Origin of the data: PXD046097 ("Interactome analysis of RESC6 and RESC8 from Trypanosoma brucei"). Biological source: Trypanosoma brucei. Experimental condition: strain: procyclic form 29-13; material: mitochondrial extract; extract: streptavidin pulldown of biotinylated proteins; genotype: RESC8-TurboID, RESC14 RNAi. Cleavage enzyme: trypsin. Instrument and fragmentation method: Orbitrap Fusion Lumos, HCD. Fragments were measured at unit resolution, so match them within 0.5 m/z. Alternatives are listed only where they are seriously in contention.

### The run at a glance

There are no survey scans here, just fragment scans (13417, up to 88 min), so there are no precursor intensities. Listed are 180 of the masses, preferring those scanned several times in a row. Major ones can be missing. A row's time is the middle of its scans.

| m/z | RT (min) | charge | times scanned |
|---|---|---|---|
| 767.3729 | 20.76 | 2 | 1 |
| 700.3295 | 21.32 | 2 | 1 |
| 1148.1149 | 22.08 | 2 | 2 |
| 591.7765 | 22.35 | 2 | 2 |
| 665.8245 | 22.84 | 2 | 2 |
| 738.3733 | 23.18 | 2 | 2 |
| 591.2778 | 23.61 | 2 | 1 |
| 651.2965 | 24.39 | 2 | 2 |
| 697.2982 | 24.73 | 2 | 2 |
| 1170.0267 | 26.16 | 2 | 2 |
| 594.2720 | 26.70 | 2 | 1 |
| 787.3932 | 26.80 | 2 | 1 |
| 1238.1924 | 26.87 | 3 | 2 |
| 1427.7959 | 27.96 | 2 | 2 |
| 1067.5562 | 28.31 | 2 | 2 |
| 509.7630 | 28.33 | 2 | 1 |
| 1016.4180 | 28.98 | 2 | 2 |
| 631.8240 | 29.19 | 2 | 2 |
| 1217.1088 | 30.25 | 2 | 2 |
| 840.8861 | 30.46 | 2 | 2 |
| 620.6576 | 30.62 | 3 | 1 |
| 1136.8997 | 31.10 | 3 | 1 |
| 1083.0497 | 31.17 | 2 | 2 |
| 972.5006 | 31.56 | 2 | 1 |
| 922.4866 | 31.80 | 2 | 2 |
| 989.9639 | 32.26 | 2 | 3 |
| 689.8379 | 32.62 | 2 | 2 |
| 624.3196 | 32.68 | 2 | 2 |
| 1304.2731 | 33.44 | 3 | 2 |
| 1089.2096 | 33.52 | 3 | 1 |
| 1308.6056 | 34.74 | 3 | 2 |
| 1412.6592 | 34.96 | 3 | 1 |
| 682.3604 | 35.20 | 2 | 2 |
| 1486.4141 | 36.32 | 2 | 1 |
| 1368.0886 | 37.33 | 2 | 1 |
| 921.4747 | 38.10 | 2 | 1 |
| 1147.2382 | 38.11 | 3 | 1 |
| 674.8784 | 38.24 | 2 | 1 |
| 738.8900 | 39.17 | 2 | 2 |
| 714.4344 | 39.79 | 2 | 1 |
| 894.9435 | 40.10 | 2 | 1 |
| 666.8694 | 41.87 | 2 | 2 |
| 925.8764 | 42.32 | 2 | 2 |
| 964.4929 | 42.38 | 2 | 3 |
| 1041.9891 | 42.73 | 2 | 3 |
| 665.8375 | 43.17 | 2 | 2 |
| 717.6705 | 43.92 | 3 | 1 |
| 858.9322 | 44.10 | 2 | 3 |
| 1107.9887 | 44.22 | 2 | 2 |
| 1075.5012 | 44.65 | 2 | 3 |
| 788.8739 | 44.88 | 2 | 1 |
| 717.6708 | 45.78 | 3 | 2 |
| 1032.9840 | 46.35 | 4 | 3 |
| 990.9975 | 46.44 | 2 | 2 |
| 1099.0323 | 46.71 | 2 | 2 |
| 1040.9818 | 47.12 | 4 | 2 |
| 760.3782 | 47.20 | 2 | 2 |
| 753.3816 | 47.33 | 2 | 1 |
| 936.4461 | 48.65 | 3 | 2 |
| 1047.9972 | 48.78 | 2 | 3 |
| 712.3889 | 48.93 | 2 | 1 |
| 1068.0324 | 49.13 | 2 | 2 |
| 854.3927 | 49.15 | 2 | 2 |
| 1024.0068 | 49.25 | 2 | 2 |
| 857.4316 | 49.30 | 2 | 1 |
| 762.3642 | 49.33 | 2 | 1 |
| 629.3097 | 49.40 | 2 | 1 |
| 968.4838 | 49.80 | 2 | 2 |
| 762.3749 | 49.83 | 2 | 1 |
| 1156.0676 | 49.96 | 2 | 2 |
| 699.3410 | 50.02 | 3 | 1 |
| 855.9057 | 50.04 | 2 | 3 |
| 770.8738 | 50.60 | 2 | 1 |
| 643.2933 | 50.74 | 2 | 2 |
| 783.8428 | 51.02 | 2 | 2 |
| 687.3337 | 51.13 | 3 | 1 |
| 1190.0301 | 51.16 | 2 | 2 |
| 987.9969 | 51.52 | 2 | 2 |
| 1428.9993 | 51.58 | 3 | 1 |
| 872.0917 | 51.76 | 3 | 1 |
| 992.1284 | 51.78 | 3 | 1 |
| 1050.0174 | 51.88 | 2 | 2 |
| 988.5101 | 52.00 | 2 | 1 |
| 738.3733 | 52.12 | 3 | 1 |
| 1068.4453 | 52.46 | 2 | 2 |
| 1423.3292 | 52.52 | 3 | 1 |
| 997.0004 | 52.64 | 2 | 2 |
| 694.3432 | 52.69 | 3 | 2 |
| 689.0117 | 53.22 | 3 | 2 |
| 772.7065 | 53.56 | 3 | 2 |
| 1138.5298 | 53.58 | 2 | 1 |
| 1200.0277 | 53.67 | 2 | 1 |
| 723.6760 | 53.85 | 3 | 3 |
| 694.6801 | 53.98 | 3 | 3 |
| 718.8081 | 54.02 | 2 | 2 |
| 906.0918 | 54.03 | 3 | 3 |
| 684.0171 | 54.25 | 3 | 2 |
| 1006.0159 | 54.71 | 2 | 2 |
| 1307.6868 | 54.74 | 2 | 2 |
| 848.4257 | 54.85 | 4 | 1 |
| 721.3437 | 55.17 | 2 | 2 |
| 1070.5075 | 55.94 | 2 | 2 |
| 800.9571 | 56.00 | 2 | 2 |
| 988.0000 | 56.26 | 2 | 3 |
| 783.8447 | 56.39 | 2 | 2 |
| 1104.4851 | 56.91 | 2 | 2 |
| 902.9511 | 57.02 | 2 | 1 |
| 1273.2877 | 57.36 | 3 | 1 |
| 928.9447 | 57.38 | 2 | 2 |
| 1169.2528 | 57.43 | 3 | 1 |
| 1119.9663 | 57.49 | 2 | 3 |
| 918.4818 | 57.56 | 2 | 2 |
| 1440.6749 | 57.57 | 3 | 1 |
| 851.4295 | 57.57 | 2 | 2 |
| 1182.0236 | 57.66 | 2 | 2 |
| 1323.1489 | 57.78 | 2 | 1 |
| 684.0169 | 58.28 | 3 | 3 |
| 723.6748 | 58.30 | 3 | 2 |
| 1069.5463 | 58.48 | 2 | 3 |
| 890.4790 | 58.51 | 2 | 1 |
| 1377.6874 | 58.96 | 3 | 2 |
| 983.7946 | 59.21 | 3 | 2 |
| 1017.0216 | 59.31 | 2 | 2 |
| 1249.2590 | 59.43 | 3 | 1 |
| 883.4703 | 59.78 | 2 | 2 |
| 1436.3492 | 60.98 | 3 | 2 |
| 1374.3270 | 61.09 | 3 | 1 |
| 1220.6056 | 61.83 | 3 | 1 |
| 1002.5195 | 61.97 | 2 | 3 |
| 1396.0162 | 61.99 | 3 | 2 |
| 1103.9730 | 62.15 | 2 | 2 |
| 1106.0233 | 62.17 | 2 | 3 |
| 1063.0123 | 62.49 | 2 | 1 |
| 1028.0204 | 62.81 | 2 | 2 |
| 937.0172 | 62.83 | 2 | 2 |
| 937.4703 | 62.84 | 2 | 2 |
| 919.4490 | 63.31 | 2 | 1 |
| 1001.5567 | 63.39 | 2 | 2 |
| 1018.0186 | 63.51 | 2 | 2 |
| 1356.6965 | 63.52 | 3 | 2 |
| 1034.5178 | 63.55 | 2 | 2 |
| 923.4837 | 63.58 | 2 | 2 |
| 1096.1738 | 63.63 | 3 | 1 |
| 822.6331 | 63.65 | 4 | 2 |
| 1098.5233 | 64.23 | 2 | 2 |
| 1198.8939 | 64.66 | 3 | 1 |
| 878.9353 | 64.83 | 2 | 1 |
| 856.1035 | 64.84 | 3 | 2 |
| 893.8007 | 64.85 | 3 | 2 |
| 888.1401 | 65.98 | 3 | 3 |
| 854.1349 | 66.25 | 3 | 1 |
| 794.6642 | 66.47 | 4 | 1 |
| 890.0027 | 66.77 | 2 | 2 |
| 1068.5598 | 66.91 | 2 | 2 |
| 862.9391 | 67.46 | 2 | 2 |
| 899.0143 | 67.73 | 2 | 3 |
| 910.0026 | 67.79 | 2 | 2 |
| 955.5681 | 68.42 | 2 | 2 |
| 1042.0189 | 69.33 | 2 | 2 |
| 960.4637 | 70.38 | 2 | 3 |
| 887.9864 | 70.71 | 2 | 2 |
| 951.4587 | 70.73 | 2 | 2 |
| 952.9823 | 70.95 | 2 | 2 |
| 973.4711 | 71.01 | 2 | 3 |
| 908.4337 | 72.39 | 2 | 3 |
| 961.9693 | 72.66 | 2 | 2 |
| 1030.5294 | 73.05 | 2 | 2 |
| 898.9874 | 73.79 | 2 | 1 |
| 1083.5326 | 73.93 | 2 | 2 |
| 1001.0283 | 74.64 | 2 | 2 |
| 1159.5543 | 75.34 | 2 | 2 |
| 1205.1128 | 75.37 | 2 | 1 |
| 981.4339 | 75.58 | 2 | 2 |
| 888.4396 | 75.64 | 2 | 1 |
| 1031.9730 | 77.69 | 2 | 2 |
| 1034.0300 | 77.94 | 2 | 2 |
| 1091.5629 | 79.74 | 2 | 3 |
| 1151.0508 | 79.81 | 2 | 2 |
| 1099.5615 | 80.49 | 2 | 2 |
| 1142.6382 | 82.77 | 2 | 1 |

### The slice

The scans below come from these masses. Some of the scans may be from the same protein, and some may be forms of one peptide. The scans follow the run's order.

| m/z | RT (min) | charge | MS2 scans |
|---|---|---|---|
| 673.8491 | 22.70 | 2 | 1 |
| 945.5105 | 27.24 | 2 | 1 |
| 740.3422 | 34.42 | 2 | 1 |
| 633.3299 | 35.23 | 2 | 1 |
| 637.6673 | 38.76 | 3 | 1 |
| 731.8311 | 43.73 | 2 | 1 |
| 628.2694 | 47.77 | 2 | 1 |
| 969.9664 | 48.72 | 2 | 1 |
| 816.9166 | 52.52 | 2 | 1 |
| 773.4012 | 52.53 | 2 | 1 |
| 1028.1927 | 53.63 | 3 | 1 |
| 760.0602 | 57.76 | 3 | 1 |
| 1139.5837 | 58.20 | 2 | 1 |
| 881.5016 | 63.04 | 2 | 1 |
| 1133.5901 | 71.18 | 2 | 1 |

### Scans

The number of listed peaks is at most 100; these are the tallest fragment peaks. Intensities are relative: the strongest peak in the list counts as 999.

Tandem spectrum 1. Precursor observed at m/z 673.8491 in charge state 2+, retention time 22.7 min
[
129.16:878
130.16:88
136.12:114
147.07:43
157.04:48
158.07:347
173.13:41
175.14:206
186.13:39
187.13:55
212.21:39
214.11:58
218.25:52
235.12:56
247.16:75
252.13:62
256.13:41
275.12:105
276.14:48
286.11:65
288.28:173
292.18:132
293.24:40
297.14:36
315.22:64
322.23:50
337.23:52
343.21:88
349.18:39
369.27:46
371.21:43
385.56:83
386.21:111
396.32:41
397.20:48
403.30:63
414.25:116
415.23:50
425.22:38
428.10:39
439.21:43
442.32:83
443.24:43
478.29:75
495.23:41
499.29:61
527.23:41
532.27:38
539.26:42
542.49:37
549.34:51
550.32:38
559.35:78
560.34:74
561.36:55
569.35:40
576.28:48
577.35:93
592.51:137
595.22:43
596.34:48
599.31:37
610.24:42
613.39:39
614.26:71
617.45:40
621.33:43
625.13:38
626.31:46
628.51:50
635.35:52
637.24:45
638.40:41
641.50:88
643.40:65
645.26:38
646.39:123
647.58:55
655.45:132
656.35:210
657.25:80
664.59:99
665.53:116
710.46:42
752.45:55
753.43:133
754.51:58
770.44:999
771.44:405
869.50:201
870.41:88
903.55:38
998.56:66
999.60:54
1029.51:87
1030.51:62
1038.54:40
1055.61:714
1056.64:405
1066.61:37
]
Rank 1: YKGEVPPHYTR
Confidence: 99%
From: Uncharacterized protein (Tb05.26K5.220, Q57ZW9)
Fragment matches:
| m/z | ion |
|---|---|
| 175.14 | y1 |
| 439.21 | y3 |
| 576.28 | y4 |
| 770.44 | y6 |
| 869.50 | y7 |
| 998.56 | y8 |
| 1055.61 | y9 |
| 592.51 | y10++ |
| 292.18 | b2 |
| 349.18 | b3 |
| 478.29 | b4 |
| 577.35 | b5 |
| 655.45 | y5-H2O |
| 752.45 | y6-H2O |
| 1038.54 | y9-NH3 |
| 275.12 | b2-NH3 |
| 549.34 | a5 |
| 646.39 | a6 |
| 656.35 | b6-H2O or y5-NH3 |
| 753.43 | b7-H2O or y6-NH3 |
| 870.41 | y7 isotope |
| 999.60 | y8 isotope |
| 1056.64 | y9 isotope |

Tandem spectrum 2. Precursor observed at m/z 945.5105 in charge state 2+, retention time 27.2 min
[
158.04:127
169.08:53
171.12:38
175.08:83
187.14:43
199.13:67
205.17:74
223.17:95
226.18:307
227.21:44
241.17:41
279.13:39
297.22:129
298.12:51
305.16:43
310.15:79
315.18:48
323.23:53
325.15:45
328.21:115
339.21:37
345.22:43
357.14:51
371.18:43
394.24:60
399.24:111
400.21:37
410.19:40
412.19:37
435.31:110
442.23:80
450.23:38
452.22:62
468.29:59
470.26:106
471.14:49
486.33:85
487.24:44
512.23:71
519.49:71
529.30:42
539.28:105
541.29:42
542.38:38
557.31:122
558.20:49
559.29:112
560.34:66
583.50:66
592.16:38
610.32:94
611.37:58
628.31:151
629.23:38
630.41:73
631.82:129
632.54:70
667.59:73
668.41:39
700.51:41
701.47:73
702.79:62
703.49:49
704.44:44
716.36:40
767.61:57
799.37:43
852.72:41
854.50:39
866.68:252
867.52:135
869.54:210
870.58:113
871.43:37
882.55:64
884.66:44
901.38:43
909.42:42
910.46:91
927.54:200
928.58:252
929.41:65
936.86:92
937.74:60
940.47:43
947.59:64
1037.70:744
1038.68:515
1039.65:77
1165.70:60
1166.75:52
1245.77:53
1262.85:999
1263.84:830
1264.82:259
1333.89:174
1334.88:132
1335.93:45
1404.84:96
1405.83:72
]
Rank 1: ASPTEAAPKPAPAAAPVTSR
Confidence: 99%
From: Dihydrolipoamide acetyltransferase component of pyruvate dehydrogenase complex (Tb11.01.3550, Q383B2)
Fragment matches:
| m/z | ion |
|---|---|
| 175.08 | y1 |
| 559.29 | y5 |
| 630.41 | y6 |
| 701.47 | y7 |
| 869.54 | y9 |
| 940.47 | y10 |
| 1037.70 | y11 |
| 1165.70 | y12 |
| 1262.85 | y13 |
| 631.82 | y13++ |
| 1333.89 | y14 |
| 1404.84 | y15 |
| 866.68 | y18++ |
| 910.46 | y19++ |
| 357.14 | b4 |
| 486.33 | b5 |
| 557.31 | b6 |
| 628.31 | b7 |
| 158.04 | y1-NH3 |
| 345.22 | y3-H2O |
| 541.29 | y5-H2O |
| 1245.77 | y13-NH3 |
| 339.21 | b4-H2O |
| 468.29 | b5-H2O |
| 539.28 | b6-H2O |
| 610.32 | b7-H2O |
| 529.30 | a6 |
| 936.86 | parent-H2O++ |
| 558.20 | b6 isotope |
| 629.23 | b7 isotope |
| 870.58 | y9 isotope |
| 1038.68 | y11 isotope |
| 1166.75 | y12 isotope |
| 1263.84 | y13 isotope |
| 1334.88 | y14 isotope |
| 1405.83 | y15 isotope |

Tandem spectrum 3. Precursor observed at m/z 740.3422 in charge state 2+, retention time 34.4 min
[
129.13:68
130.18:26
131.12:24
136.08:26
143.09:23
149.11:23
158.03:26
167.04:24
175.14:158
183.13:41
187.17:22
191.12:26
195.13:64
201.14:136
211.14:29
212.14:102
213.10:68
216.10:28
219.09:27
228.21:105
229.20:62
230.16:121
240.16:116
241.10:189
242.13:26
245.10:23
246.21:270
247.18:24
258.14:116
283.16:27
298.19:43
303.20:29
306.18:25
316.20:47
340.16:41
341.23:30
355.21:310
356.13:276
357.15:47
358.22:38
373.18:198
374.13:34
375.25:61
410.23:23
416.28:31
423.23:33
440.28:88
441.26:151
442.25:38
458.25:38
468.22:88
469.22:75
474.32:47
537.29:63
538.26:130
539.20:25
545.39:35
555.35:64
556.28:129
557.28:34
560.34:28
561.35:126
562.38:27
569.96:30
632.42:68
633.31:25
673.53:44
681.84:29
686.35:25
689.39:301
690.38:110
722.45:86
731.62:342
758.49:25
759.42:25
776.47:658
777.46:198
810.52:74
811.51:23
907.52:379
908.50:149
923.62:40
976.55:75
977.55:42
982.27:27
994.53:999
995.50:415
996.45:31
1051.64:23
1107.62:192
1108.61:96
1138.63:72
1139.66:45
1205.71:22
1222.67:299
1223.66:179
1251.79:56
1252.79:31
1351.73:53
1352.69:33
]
Rank 1: QEDISMSGASVEAR
Confidence: 99%
From: 3-methylcrotonyl-CoA carboxylase, putative (Tb08.10K10.840, Q57YQ4)
Fragment matches:
| m/z | ion |
|---|---|
| 175.14 | y1 |
| 246.21 | y2 |
| 375.25 | y3 |
| 474.32 | y4 |
| 561.35 | y5 |
| 632.42 | y6 |
| 689.39 | y7 |
| 776.47 | y8 |
| 907.52 | y9 |
| 994.53 | y10 |
| 1107.62 | y11 |
| 1222.67 | y12 |
| 1351.73 | y13 |
| 258.14 | b2 |
| 373.18 | b3 |
| 228.21 | y2-H2O |
| 758.49 | y8-H2O |
| 976.55 | y10-H2O |
| 240.16 | b2-H2O |
| 241.10 | b2-NH3 |
| 355.21 | b3-H2O |
| 468.22 | b4-H2O |
| 555.35 | b5-H2O |
| 556.28 | b5-NH3 |
| 686.35 | b6-H2O |
| 230.16 | a2 |
| 458.25 | a4 |
| 731.62 | parent-H2O++ |
| 374.13 | b3 isotope |
| 557.28 | b5-NH3 isotope |
| 562.38 | y5 isotope |
| 633.31 | y6 isotope |
| 690.38 | y7 isotope |
| 777.46 | y8 isotope |
| 908.50 | y9 isotope |
| 995.50 | y10 isotope |
| 1108.61 | y11 isotope |
| 1223.66 | y12 isotope |
| 1352.69 | y13 isotope |

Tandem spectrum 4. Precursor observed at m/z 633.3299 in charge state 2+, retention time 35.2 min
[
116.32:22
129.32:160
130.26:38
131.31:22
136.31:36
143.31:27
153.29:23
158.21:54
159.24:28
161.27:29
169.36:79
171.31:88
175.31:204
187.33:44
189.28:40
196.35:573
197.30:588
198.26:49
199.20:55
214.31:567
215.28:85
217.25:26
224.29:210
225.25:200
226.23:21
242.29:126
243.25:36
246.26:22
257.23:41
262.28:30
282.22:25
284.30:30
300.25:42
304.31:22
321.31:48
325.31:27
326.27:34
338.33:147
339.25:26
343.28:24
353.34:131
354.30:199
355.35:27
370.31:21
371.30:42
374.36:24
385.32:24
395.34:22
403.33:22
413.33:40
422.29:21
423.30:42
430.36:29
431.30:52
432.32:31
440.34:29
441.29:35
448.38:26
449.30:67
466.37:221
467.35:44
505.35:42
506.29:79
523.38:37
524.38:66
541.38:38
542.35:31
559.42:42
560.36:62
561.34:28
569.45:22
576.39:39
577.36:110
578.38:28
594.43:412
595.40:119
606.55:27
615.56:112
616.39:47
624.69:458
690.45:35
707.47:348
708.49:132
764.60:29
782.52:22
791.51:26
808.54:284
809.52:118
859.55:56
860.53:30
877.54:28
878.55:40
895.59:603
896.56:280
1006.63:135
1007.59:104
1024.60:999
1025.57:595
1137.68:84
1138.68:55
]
Rank 1: QIESTLQQYR
Confidence: 99%
From: Uncharacterized protein (Tb05.26K5.220, Q57ZW9)
Fragment matches:
| m/z | ion |
|---|---|
| 175.31 | y1 |
| 338.33 | y2 |
| 466.37 | y3 |
| 594.43 | y4 |
| 707.47 | y5 |
| 808.54 | y6 |
| 895.59 | y7 |
| 1024.60 | y8 |
| 1137.68 | y9 |
| 242.29 | b2 |
| 371.30 | b3 |
| 559.42 | b5 |
| 158.21 | y1-NH3 |
| 321.31 | y2-NH3 |
| 449.30 | y3-NH3 |
| 576.39 | y4-H2O |
| 577.36 | y4-NH3 |
| 690.45 | y5-NH3 |
| 791.51 | y6-NH3 |
| 877.54 | y7-H2O |
| 878.55 | y7-NH3 |
| 1006.63 | y8-H2O |
| 224.29 | b2-H2O |
| 353.34 | b3-H2O |
| 354.30 | b3-NH3 |
| 440.34 | b4-H2O |
| 441.29 | b4-NH3 |
| 541.38 | b5-H2O |
| 782.52 | b7-H2O |
| 214.31 | a2 |
| 343.28 | a3 |
| 430.36 | a4 |
| 624.69 | parent-H2O++ |
| 136.31 | imm Y |
| 355.35 | b3-NH3 isotope |
| 467.35 | y3 isotope |
| 578.38 | y4-NH3 isotope |
| 595.40 | y4 isotope |
| 708.49 | y5 isotope |
| 809.52 | y6 isotope |
| 896.56 | y7 isotope |
| 1025.57 | y8 isotope |
| 1138.68 | y9 isotope |

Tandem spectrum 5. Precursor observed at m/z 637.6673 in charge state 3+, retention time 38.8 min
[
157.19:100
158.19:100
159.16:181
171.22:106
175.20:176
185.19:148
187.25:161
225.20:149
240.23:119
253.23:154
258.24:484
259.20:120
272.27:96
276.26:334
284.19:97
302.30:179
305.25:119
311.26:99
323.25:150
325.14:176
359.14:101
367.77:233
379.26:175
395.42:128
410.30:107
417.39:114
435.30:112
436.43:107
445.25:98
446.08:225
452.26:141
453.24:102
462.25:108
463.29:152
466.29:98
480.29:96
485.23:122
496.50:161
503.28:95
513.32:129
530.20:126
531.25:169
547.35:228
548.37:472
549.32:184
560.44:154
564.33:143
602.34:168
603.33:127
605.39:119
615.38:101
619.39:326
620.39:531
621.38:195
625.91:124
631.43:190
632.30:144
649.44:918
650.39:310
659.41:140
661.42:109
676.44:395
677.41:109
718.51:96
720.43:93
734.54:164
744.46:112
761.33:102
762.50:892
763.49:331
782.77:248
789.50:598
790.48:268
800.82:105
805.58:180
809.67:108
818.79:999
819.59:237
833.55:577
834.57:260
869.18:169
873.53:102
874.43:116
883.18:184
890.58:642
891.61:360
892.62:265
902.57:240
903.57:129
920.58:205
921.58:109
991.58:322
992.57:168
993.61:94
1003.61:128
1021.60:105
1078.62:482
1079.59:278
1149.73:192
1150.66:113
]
Rank 1: IRYDTLASTTLERDEK
Confidence: 99%
From: Uncharacterized protein (Tb05.26K5.220, Q57ZW9)
Fragment matches:
| m/z | ion |
|---|---|
| 276.26 | y2 |
| 547.35 | y4 |
| 676.44 | y5 |
| 789.50 | y6 |
| 890.58 | y7 |
| 991.58 | y8 |
| 496.50 | y8++ |
| 1078.62 | y9 |
| 1149.73 | y10 |
| 548.37 | b4 |
| 649.44 | b5 |
| 762.50 | b6 |
| 833.55 | b7 |
| 417.39 | b7++ |
| 920.58 | b8 |
| 1021.60 | b9 |
| 818.79 | b14++ |
| 883.18 | b15++ |
| 258.24 | y2-H2O |
| 659.41 | y5-NH3 |
| 873.53 | y7-NH3 |
| 253.23 | b2-NH3 |
| 631.43 | b5-H2O |
| 744.46 | b6-H2O |
| 902.57 | b8-H2O |
| 1003.61 | b9-H2O |
| 734.54 | a6 |
| 805.58 | a7 |
| 549.32 | b4 isotope |
| 650.39 | b5 isotope |
| 677.41 | y5 isotope |
| 763.49 | b6 isotope |
| 790.48 | y6 isotope |
| 834.57 | b7 isotope |
| 891.61 | y7 isotope |
| 903.57 | b8-H2O isotope |
| 921.58 | b8 isotope |
| 992.57 | y8 isotope |
| 1079.59 | y9 isotope |
| 1150.66 | y10 isotope |

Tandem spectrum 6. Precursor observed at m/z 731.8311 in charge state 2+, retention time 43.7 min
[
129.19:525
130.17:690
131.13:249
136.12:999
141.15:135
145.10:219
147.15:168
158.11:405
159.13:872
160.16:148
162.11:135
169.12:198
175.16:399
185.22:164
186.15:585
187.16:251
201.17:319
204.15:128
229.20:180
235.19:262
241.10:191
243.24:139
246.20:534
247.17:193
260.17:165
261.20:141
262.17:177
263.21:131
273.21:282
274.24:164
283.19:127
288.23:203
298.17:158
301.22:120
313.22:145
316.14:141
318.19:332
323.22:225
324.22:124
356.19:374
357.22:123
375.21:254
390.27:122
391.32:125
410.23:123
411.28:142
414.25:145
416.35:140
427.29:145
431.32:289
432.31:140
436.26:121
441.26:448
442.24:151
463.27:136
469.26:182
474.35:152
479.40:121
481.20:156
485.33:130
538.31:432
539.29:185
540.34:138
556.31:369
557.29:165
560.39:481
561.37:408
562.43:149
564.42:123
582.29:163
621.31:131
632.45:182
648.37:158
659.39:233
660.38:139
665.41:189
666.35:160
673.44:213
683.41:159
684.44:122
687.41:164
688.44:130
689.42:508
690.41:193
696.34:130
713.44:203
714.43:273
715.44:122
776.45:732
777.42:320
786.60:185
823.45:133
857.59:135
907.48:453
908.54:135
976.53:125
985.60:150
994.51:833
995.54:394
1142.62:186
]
Against scan 3, the neutral mass is about 17.02 Da lighter. Recurring here: that scan's y3, y4, y5, y6, y7, y8, y9 and y10. Moved by the same mass: that scan's b2 to 241.10, b3 to 356.19.
Rank 1: (pyro)-QEDISMSGASVEAR
Confidence: 99%
From: 3-methylcrotonyl-CoA carboxylase, putative (Tb08.10K10.840, Q57YQ4)
Fragment matches:
| m/z | ion |
|---|---|
| 175.16 | y1 |
| 246.20 | y2 |
| 375.21 | y3 |
| 474.35 | y4 |
| 561.37 | y5 |
| 632.45 | y6 |
| 689.42 | y7 |
| 776.45 | y8 |
| 907.48 | y9 |
| 994.51 | y10 |
| 241.10 | b2 |
| 356.19 | b3 |
| 469.26 | b4 |
| 556.31 | b5 |
| 687.41 | b6 |
| 229.20 | y2-NH3 |
| 976.53 | y10-H2O |
| 538.31 | b5-H2O |
| 441.26 | a4 |
| 659.39 | a6 |
| 557.29 | b5 isotope |
| 562.43 | y5 isotope |
| 690.41 | y7 isotope |
| 777.42 | y8 isotope |
| 908.54 | y9 isotope |
| 995.54 | y10 isotope |

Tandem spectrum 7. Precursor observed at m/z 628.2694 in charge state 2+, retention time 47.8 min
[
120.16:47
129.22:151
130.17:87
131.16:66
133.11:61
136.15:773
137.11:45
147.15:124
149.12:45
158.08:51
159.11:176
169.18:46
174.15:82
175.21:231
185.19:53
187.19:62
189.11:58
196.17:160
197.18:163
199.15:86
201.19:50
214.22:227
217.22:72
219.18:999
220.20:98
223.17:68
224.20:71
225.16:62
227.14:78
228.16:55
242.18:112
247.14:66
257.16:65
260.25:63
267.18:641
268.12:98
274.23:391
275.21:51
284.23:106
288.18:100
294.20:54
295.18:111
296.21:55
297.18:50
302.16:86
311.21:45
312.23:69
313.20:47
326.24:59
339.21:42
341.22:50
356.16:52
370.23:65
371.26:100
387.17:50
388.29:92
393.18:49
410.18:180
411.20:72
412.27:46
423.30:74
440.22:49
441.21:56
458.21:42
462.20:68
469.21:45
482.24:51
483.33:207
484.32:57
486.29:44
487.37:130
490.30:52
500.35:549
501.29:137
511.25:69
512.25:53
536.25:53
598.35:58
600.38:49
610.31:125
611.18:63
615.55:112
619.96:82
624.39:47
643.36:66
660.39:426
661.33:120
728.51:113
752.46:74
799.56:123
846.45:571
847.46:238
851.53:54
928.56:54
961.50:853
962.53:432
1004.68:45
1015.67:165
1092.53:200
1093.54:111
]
Rank 1: YMDWC(cam)PEVR
Confidence: 99%
From: Uncharacterized protein (Tb05.26K5.220, Q57ZW9)
Fragment matches:
| m/z | ion |
|---|---|
| 175.21 | y1 |
| 274.23 | y2 |
| 500.35 | y4 |
| 660.39 | y5 |
| 846.45 | y6 |
| 961.50 | y7 |
| 1092.53 | y8 |
| 295.18 | b2 |
| 410.18 | b3 |
| 482.24 | y4-H2O |
| 483.33 | y4-NH3 |
| 643.36 | y5-NH3 |
| 267.18 | a2 |
| 159.11 | imm W |
| 484.32 | y4-NH3 isotope |
| 501.29 | y4 isotope |
| 661.33 | y5 isotope |
| 847.46 | y6 isotope |
| 962.53 | y7 isotope |
| 1093.54 | y8 isotope |

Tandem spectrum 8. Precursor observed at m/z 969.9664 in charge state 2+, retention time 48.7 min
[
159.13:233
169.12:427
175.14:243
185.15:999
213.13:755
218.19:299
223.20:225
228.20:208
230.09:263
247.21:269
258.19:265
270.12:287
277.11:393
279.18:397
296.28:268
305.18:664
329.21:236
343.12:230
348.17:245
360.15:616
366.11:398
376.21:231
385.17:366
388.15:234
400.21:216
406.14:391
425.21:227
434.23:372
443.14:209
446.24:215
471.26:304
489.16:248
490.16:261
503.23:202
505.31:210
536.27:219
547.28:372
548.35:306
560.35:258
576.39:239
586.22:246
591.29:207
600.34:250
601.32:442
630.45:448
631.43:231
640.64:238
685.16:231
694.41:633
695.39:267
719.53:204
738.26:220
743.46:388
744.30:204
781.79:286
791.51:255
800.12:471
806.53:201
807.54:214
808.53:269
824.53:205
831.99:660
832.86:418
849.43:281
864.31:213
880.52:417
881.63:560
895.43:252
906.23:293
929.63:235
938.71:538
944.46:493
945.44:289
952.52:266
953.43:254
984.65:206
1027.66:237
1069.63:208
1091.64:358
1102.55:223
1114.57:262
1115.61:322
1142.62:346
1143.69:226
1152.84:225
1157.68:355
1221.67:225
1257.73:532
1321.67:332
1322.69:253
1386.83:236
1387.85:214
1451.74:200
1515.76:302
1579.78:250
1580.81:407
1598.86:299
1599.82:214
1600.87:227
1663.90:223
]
Rank 1: IVM(ox)EETEFHLM(ox)LESAK
Confidence: 99%
From: 3-methylcrotonyl-CoA carboxylase, putative (Tb08.10K10.840, Q57YQ4)
Fragment matches:
| m/z | ion |
|---|---|
| 218.19 | y2 |
| 305.18 | y3 |
| 434.23 | y4 |
| 547.28 | y5 |
| 694.41 | y6 |
| 807.54 | y7 |
| 944.46 | y8 |
| 1091.64 | y9 |
| 1321.67 | y11 |
| 1579.78 | y13 |
| 213.13 | b2 |
| 360.15 | b3 |
| 489.16 | b4 |
| 471.26 | b4-H2O |
| 600.34 | b5-H2O |
| 185.15 | a2 |
| 695.39 | y6 isotope |
| 945.44 | y8 isotope |
| 1322.69 | y11 isotope |

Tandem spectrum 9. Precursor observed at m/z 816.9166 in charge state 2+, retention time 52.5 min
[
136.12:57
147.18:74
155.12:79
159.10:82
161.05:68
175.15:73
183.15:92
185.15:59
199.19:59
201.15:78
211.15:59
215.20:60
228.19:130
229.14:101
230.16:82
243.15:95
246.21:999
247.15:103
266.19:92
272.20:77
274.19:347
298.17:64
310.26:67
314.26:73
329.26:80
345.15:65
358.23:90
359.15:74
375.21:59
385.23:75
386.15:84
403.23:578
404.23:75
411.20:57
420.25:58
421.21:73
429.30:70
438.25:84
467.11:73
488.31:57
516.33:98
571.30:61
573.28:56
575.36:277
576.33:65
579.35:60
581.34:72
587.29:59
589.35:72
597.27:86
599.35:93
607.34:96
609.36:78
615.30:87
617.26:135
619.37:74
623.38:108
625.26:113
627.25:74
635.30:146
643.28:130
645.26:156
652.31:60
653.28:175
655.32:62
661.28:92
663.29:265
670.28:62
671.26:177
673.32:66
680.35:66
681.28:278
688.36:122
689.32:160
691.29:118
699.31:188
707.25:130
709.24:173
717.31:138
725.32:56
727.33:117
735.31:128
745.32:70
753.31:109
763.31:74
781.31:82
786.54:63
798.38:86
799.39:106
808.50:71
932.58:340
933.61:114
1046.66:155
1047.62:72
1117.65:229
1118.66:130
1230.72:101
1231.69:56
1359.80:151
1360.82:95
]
Rank 1: C(cam)IEIANPFLHQYK
Confidence: 99%
From: Mitochondrial processing peptidase, beta subunit, putative (Tb05.28F8.230, Q57W51)
Fragment matches:
| m/z | ion |
|---|---|
| 147.18 | y1 |
| 310.26 | y2 |
| 438.25 | y3 |
| 575.36 | y4 |
| 688.36 | y5 |
| 932.58 | y7 |
| 1046.66 | y8 |
| 1117.65 | y9 |
| 1230.72 | y10 |
| 1359.80 | y11 |
| 274.19 | b2 |
| 403.23 | b3 |
| 516.33 | b4 |
| 587.29 | b5 |
| 798.38 | b7 |
| 420.25 | y3-H2O |
| 421.21 | y3-NH3 |
| 385.23 | b3-H2O |
| 246.21 | a2 |
| 375.21 | a3 |
| 488.31 | a4 |
| 136.12 | imm Y |
| 404.23 | b3 isotope |
| 576.33 | y4 isotope |
| 933.61 | y7 isotope |
| 1047.62 | y8 isotope |
| 1118.66 | y9 isotope |
| 1231.69 | y10 isotope |
| 1360.82 | y11 isotope |

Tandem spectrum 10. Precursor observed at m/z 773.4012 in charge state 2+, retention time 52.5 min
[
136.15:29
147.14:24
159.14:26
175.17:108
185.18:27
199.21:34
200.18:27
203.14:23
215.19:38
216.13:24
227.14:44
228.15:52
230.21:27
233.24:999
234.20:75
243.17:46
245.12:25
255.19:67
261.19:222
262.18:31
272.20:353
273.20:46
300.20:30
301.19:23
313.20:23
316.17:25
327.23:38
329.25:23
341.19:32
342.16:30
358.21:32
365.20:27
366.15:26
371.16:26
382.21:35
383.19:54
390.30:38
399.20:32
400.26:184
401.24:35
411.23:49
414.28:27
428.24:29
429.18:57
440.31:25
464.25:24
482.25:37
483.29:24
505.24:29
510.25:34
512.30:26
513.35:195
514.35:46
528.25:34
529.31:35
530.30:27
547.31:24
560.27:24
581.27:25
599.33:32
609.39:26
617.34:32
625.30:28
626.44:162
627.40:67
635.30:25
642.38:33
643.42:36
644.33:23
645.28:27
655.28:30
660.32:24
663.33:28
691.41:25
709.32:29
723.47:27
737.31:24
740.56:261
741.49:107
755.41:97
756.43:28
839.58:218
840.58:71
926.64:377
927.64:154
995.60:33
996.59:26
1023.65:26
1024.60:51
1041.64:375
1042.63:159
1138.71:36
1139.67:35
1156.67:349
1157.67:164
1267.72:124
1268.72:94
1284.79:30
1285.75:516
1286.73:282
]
Rank 1: FIEDN(deam)SVNLLQPR
Confidence: 50%
Alternatives: FIEDNSVN(deam)LLQPR (40%)
Positional isomers that this scan does not fully resolve.
From: 3-methylcrotonyl-CoA carboxylase, putative (Tb08.10K10.840, Q57YQ4)
Fragment matches, taking the likeliest candidate:
| m/z | ion |
|---|---|
| 175.17 | y1 |
| 272.20 | y2 |
| 400.26 | y3 |
| 513.35 | y4 |
| 626.44 | y5 |
| 740.56 | y6 |
| 839.58 | y7 |
| 926.64 | y8 |
| 1041.64 | y9 |
| 1156.67 | y10 |
| 1285.75 | y11 |
| 261.19 | b2 |
| 390.30 | b3 |
| 505.24 | b4 |
| 255.19 | y2-NH3 |
| 609.39 | y5-NH3 |
| 723.47 | y6-NH3 |
| 1023.65 | y9-H2O |
| 1024.60 | y9-NH3 |
| 1138.71 | y10-H2O |
| 1267.72 | y11-H2O |
| 243.17 | b2-H2O |
| 233.24 | a2 |
| 401.24 | y3 isotope |
| 514.35 | y4 isotope |
| 627.40 | y5 isotope |
| 741.49 | y6 isotope |
| 840.58 | y7 isotope |
| 927.64 | y8 isotope |
| 1042.63 | y9 isotope |
| 1157.67 | y10 isotope |
| 1268.72 | y11-H2O isotope |
| 1286.73 | y11 isotope |

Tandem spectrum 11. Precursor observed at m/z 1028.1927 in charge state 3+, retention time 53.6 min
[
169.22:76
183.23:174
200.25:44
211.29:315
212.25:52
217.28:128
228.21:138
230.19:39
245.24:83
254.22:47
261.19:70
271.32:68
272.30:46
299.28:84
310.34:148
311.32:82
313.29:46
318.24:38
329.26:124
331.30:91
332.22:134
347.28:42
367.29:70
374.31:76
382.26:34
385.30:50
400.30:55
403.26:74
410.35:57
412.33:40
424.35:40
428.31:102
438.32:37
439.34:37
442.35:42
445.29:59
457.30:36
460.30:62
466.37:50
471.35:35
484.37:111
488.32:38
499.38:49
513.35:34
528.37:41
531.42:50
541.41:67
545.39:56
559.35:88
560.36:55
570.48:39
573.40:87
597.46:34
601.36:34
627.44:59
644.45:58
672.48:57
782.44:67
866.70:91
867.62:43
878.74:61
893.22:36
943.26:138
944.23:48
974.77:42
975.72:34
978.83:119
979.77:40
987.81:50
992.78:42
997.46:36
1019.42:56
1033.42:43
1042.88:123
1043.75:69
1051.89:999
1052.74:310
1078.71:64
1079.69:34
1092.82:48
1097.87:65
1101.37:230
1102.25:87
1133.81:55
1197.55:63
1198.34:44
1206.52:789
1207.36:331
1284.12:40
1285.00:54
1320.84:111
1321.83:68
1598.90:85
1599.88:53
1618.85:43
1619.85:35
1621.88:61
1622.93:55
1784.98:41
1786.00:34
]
Rank 1: IMEAAGVPIVPGYYGEDQNPDRLLHEAK
Confidence: 99%
From: 3-methylcrotonyl-CoA carboxylase, putative (Tb08.10K10.840, Q57YQ4)
Fragment matches:
| m/z | ion |
|---|---|
| 347.28 | y3 |
| 484.37 | y4 |
| 597.46 | y5 |
| 299.28 | y5++ |
| 866.70 | y7 |
| 1320.84 | y11 |
| 1621.88 | y14 |
| 1784.98 | y15 |
| 893.22 | y15++ |
| 974.77 | y16++ |
| 1101.37 | y19++ |
| 1206.52 | y21++ |
| 245.24 | b2 |
| 374.31 | b3 |
| 445.29 | b4 |
| 573.40 | b6 |
| 672.48 | b7 |
| 200.25 | y2-H2O |
| 329.26 | y3-H2O |
| 466.37 | y4-H2O |
| 228.21 | b2-NH3 |
| 217.28 | a2 |
| 1042.88 | b20-H2O++ or y18-H2O++ |
| 1051.89 | y18++ or b20++ |
| 867.62 | y7 isotope |
| 1321.83 | y11 isotope |
| 1622.93 | y14 isotope |
| 1786.00 | y15 isotope |

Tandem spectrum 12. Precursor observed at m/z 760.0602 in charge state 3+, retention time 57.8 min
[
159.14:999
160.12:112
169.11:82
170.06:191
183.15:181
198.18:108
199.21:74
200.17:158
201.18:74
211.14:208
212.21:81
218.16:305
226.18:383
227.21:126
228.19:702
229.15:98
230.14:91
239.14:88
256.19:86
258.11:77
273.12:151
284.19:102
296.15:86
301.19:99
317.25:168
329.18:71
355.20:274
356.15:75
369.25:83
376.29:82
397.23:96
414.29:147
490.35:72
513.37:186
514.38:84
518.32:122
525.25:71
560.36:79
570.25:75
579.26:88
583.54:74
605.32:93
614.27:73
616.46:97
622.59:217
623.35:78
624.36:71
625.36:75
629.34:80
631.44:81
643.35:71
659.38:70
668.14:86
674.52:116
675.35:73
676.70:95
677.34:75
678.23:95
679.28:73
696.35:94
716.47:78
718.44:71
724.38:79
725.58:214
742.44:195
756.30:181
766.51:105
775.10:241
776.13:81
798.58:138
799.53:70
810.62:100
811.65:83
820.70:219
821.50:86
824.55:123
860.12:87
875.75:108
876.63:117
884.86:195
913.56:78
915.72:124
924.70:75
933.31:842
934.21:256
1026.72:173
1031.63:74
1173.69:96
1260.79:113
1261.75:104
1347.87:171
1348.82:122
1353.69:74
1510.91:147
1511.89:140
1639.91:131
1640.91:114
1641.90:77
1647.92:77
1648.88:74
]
Rank 1: INWPQEYSSFIDREPVVAK
Confidence: 99%
From: Uncharacterized protein (Tb05.26K5.220, Q57ZW9)
Fragment matches:
| m/z | ion |
|---|---|
| 218.16 | y2 |
| 317.25 | y3 |
| 513.37 | y5 |
| 798.58 | y7 |
| 913.56 | y8 |
| 1026.72 | y9 |
| 1173.69 | y10 |
| 1260.79 | y11 |
| 1347.87 | y12 |
| 1510.91 | y13 |
| 756.30 | y13++ |
| 1639.91 | y14 |
| 820.70 | y14++ |
| 884.86 | y15++ |
| 933.31 | y16++ |
| 228.19 | b2 |
| 414.29 | b3 |
| 625.36 | y6-NH3 |
| 211.14 | b2-NH3 |
| 397.23 | b3-NH3 |
| 200.17 | a2 or y2-H2O |
| 674.52 | y12++ or b11-H2O++ |
| 159.14 | imm W |
| 514.38 | y5 isotope |
| 799.53 | y7 isotope |
| 1261.75 | y11 isotope |
| 1348.82 | y12 isotope |
| 1511.89 | y13 isotope |
| 1640.91 | y14 isotope |

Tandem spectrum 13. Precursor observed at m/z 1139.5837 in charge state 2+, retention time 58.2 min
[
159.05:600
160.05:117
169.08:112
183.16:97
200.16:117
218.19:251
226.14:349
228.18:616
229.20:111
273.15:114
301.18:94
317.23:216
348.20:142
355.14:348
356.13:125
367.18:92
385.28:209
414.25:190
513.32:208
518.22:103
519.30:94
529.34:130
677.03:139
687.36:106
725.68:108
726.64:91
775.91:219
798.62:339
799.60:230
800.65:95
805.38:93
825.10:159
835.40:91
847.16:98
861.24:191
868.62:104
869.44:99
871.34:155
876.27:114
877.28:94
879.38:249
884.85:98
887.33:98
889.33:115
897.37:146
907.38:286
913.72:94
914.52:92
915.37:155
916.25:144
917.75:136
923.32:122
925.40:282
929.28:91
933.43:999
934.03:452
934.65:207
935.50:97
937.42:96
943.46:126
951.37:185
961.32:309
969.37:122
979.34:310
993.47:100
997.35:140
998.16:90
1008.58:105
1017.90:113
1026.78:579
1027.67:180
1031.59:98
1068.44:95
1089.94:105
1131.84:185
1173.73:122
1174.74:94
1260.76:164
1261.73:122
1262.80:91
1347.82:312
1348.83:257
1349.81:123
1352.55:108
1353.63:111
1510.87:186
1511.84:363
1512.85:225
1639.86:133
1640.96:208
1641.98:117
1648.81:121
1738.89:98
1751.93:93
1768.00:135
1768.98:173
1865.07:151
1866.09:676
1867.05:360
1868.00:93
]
Same neutral mass as scan 12, in a different charge state and at about the same time. The peaks in common include that scan's y7, y9, y10, y11, y12, y13, y14 and y16++.
Rank 1: INWPQEYSSFIDREPVVAK
Confidence: 99%
From: Uncharacterized protein (Tb05.26K5.220, Q57ZW9)
Fragment matches:
| m/z | ion |
|---|---|
| 218.19 | y2 |
| 317.23 | y3 |
| 513.32 | y5 |
| 798.62 | y7 |
| 1026.78 | y9 |
| 1173.73 | y10 |
| 1260.76 | y11 |
| 1347.82 | y12 |
| 1510.87 | y13 |
| 1639.86 | y14 |
| 1768.00 | y15 |
| 1865.07 | y16 |
| 933.43 | y16++ |
| 228.18 | b2 |
| 414.25 | b3 |
| 1008.58 | y9-H2O |
| 200.16 | a2 or y2-H2O |
| 159.05 | imm W |
| 1027.67 | y9 isotope |
| 1174.74 | y10 isotope |
| 1261.73 | y11 isotope |
| 1348.83 | y12 isotope |
| 1768.98 | y15 isotope |

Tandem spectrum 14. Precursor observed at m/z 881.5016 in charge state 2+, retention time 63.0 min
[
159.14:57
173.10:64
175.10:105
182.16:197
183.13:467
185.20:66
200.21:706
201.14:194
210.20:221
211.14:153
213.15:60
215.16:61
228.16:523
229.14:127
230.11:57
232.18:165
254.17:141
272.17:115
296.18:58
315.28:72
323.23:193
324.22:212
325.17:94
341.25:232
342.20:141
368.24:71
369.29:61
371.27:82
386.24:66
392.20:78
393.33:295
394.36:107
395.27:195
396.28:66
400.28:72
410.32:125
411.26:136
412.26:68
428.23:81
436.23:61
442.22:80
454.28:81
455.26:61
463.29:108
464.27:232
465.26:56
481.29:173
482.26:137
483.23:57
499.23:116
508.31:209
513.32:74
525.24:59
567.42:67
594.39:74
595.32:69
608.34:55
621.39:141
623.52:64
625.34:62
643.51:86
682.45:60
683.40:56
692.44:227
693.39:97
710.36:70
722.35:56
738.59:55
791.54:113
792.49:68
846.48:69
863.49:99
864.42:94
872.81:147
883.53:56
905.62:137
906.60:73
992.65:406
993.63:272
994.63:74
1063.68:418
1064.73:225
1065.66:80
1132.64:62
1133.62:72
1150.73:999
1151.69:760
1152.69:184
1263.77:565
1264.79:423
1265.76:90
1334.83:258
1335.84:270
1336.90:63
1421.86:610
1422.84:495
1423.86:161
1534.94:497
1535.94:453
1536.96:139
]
Rank 1: QVLSALSASNVALLYGR
Confidence: 99%
From: Dihydrolipoamide dehydrogenase, point mutation (Tb08.10K10.200, Q57YU0)
Fragment matches:
| m/z | ion |
|---|---|
| 175.10 | y1 |
| 232.18 | y2 |
| 395.27 | y3 |
| 508.31 | y4 |
| 621.39 | y5 |
| 692.44 | y6 |
| 791.54 | y7 |
| 905.62 | y8 |
| 992.65 | y9 |
| 1063.68 | y10 |
| 1150.73 | y11 |
| 1263.77 | y12 |
| 1334.83 | y13 |
| 1421.86 | y14 |
| 1534.94 | y15 |
| 228.16 | b2 |
| 341.25 | b3 |
| 428.23 | b4 |
| 499.23 | b5 |
| 215.16 | y2-NH3 |
| 1132.64 | y11-H2O |
| 1133.62 | y11-NH3 |
| 210.20 | b2-H2O |
| 323.23 | b3-H2O |
| 324.22 | b3-NH3 |
| 410.32 | b4-H2O |
| 411.26 | b4-NH3 |
| 481.29 | b5-H2O |
| 594.39 | b6-H2O |
| 682.45 | b7-NH3 |
| 200.21 | a2 |
| 400.28 | a4 |
| 872.81 | parent-H2O++ |
| 396.28 | y3 isotope |
| 693.39 | y6 isotope |
| 792.49 | y7 isotope |
| 906.60 | y8 isotope |
| 993.63 | y9 isotope |
| 1064.73 | y10 isotope |
| 1151.69 | y11 isotope |
| 1264.79 | y12 isotope |
| 1335.84 | y13 isotope |
| 1422.84 | y14 isotope |
| 1535.94 | y15 isotope |

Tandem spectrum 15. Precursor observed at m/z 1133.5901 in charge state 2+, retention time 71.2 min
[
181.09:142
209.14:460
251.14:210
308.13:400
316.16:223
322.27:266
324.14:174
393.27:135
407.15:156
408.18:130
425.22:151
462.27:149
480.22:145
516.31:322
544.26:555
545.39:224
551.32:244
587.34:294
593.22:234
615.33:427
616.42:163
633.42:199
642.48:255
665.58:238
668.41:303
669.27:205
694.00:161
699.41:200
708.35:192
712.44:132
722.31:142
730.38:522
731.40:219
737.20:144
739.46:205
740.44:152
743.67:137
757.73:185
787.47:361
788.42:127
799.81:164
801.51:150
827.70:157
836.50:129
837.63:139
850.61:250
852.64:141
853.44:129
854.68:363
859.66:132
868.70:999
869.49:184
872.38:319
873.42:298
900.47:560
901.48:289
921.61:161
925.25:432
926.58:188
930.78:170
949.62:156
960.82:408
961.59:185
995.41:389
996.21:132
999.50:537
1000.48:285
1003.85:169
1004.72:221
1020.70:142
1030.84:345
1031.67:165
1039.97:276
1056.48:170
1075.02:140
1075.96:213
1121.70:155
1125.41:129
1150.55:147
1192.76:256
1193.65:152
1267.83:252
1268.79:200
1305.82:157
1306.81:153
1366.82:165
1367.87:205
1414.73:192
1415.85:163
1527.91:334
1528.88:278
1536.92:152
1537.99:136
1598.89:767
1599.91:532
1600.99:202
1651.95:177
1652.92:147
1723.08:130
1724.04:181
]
Rank 1: FC(cam)VHADGIVGGSTLLAHIASAAV
Confidence: 99%
From: 3-methylcrotonyl-CoA carboxylase, putative (Tb08.10K10.840, Q57YQ4)
Fragment matches:
| m/z | ion |
|---|---|
| 668.41 | y7 |
| 739.46 | y8 |
| 852.64 | y9 |
| 1267.83 | y14 |
| 1366.82 | y15 |
| 1536.92 | y17 |
| 1651.95 | y18 |
| 1723.08 | y19 |
| 930.78 | y20++ |
| 308.13 | b2 |
| 407.15 | b3 |
| 544.26 | b4 |
| 615.33 | b5 |
| 730.38 | b6 |
| 787.47 | b7 |
| 900.47 | b8 |
| 999.50 | b9 |
| 1056.48 | b10 |
| 1414.73 | b14 |
| 1527.91 | b15 |
| 1598.89 | b16 |
| 868.70 | b17++ |
| 925.25 | b18++ |
| 960.82 | b19++ |
| 1192.76 | y13-H2O |
| 712.44 | b6-H2O |
| 516.31 | a4 |
| 587.34 | a5 |
| 545.39 | b4 isotope |
| 616.42 | b5 isotope |
| 731.40 | b6 isotope |
| 788.42 | b7 isotope |
| 901.48 | b8 isotope |
| 1000.48 | b9 isotope |
| 1193.65 | y13-H2O isotope |
| 1268.79 | y14 isotope |
| 1415.85 | b14 isotope |
| 1528.88 | b15 isotope |
| 1537.99 | y17 isotope |
| 1599.91 | b16 isotope |
| 1652.92 | y18 isotope |

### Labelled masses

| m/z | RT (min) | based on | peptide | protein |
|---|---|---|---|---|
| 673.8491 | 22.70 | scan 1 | YKGEVPPHYTR | Tb05.26K5.220 |
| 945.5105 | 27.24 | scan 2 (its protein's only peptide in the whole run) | ASPTEAAPKPAPAAAPVTSR | Dihydrolipoamide acetyltransferase component of pyruvate dehydrogenase complex (Q383B2) (rests on one peptide) |
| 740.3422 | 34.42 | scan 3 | QEDISMSGASVEAR | Tb08.10K10.840 |
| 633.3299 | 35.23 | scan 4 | QIESTLQQYR | Tb05.26K5.220 |
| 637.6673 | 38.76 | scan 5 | IRYDTLASTTLERDEK | Tb05.26K5.220 |
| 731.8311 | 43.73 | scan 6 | (pyro)-QEDISMSGASVEAR | Tb08.10K10.840 |
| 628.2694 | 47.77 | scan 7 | YMDWC(cam)PEVR | Tb05.26K5.220 |
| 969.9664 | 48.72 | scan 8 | IVM(ox)EETEFHLM(ox)LESAK | Tb08.10K10.840 |
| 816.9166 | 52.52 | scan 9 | C(cam)IEIANPFLHQYK | Tb05.28F8.230 |
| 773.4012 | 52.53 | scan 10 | FIEDN(deam)SVNLLQPR (site uncertain) | Tb08.10K10.840 |
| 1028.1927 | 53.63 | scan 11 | IMEAAGVPIVPGYYGEDQNPDRLLHEAK | Tb08.10K10.840 |
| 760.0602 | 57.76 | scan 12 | INWPQEYSSFIDREPVVAK | Tb05.26K5.220 |
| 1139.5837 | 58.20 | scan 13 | INWPQEYSSFIDREPVVAK | Tb05.26K5.220 |
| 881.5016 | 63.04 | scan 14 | QVLSALSASNVALLYGR | Tb08.10K10.200 |
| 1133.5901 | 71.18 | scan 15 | FC(cam)VHADGIVGGSTLLAHIASAAV | Tb08.10K10.840 |

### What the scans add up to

- Scans 1, 4, 5, 7, 12 and 13: 5 peptides of Uncharacterized protein (Tb05.26K5.220, Q57ZW9). These scans cover residues 54-64, 173-191, 193-218 and 263-271 of its 370 residues.
- Scans 3, 6, 8, 10, 11 and 15: 5 peptides of 3-methylcrotonyl-CoA carboxylase, putative (Tb08.10K10.840, Q57YQ4). These scans cover residues 132-159, 180-195, 341-354, 461-473 and 656-678 of its 678 residues.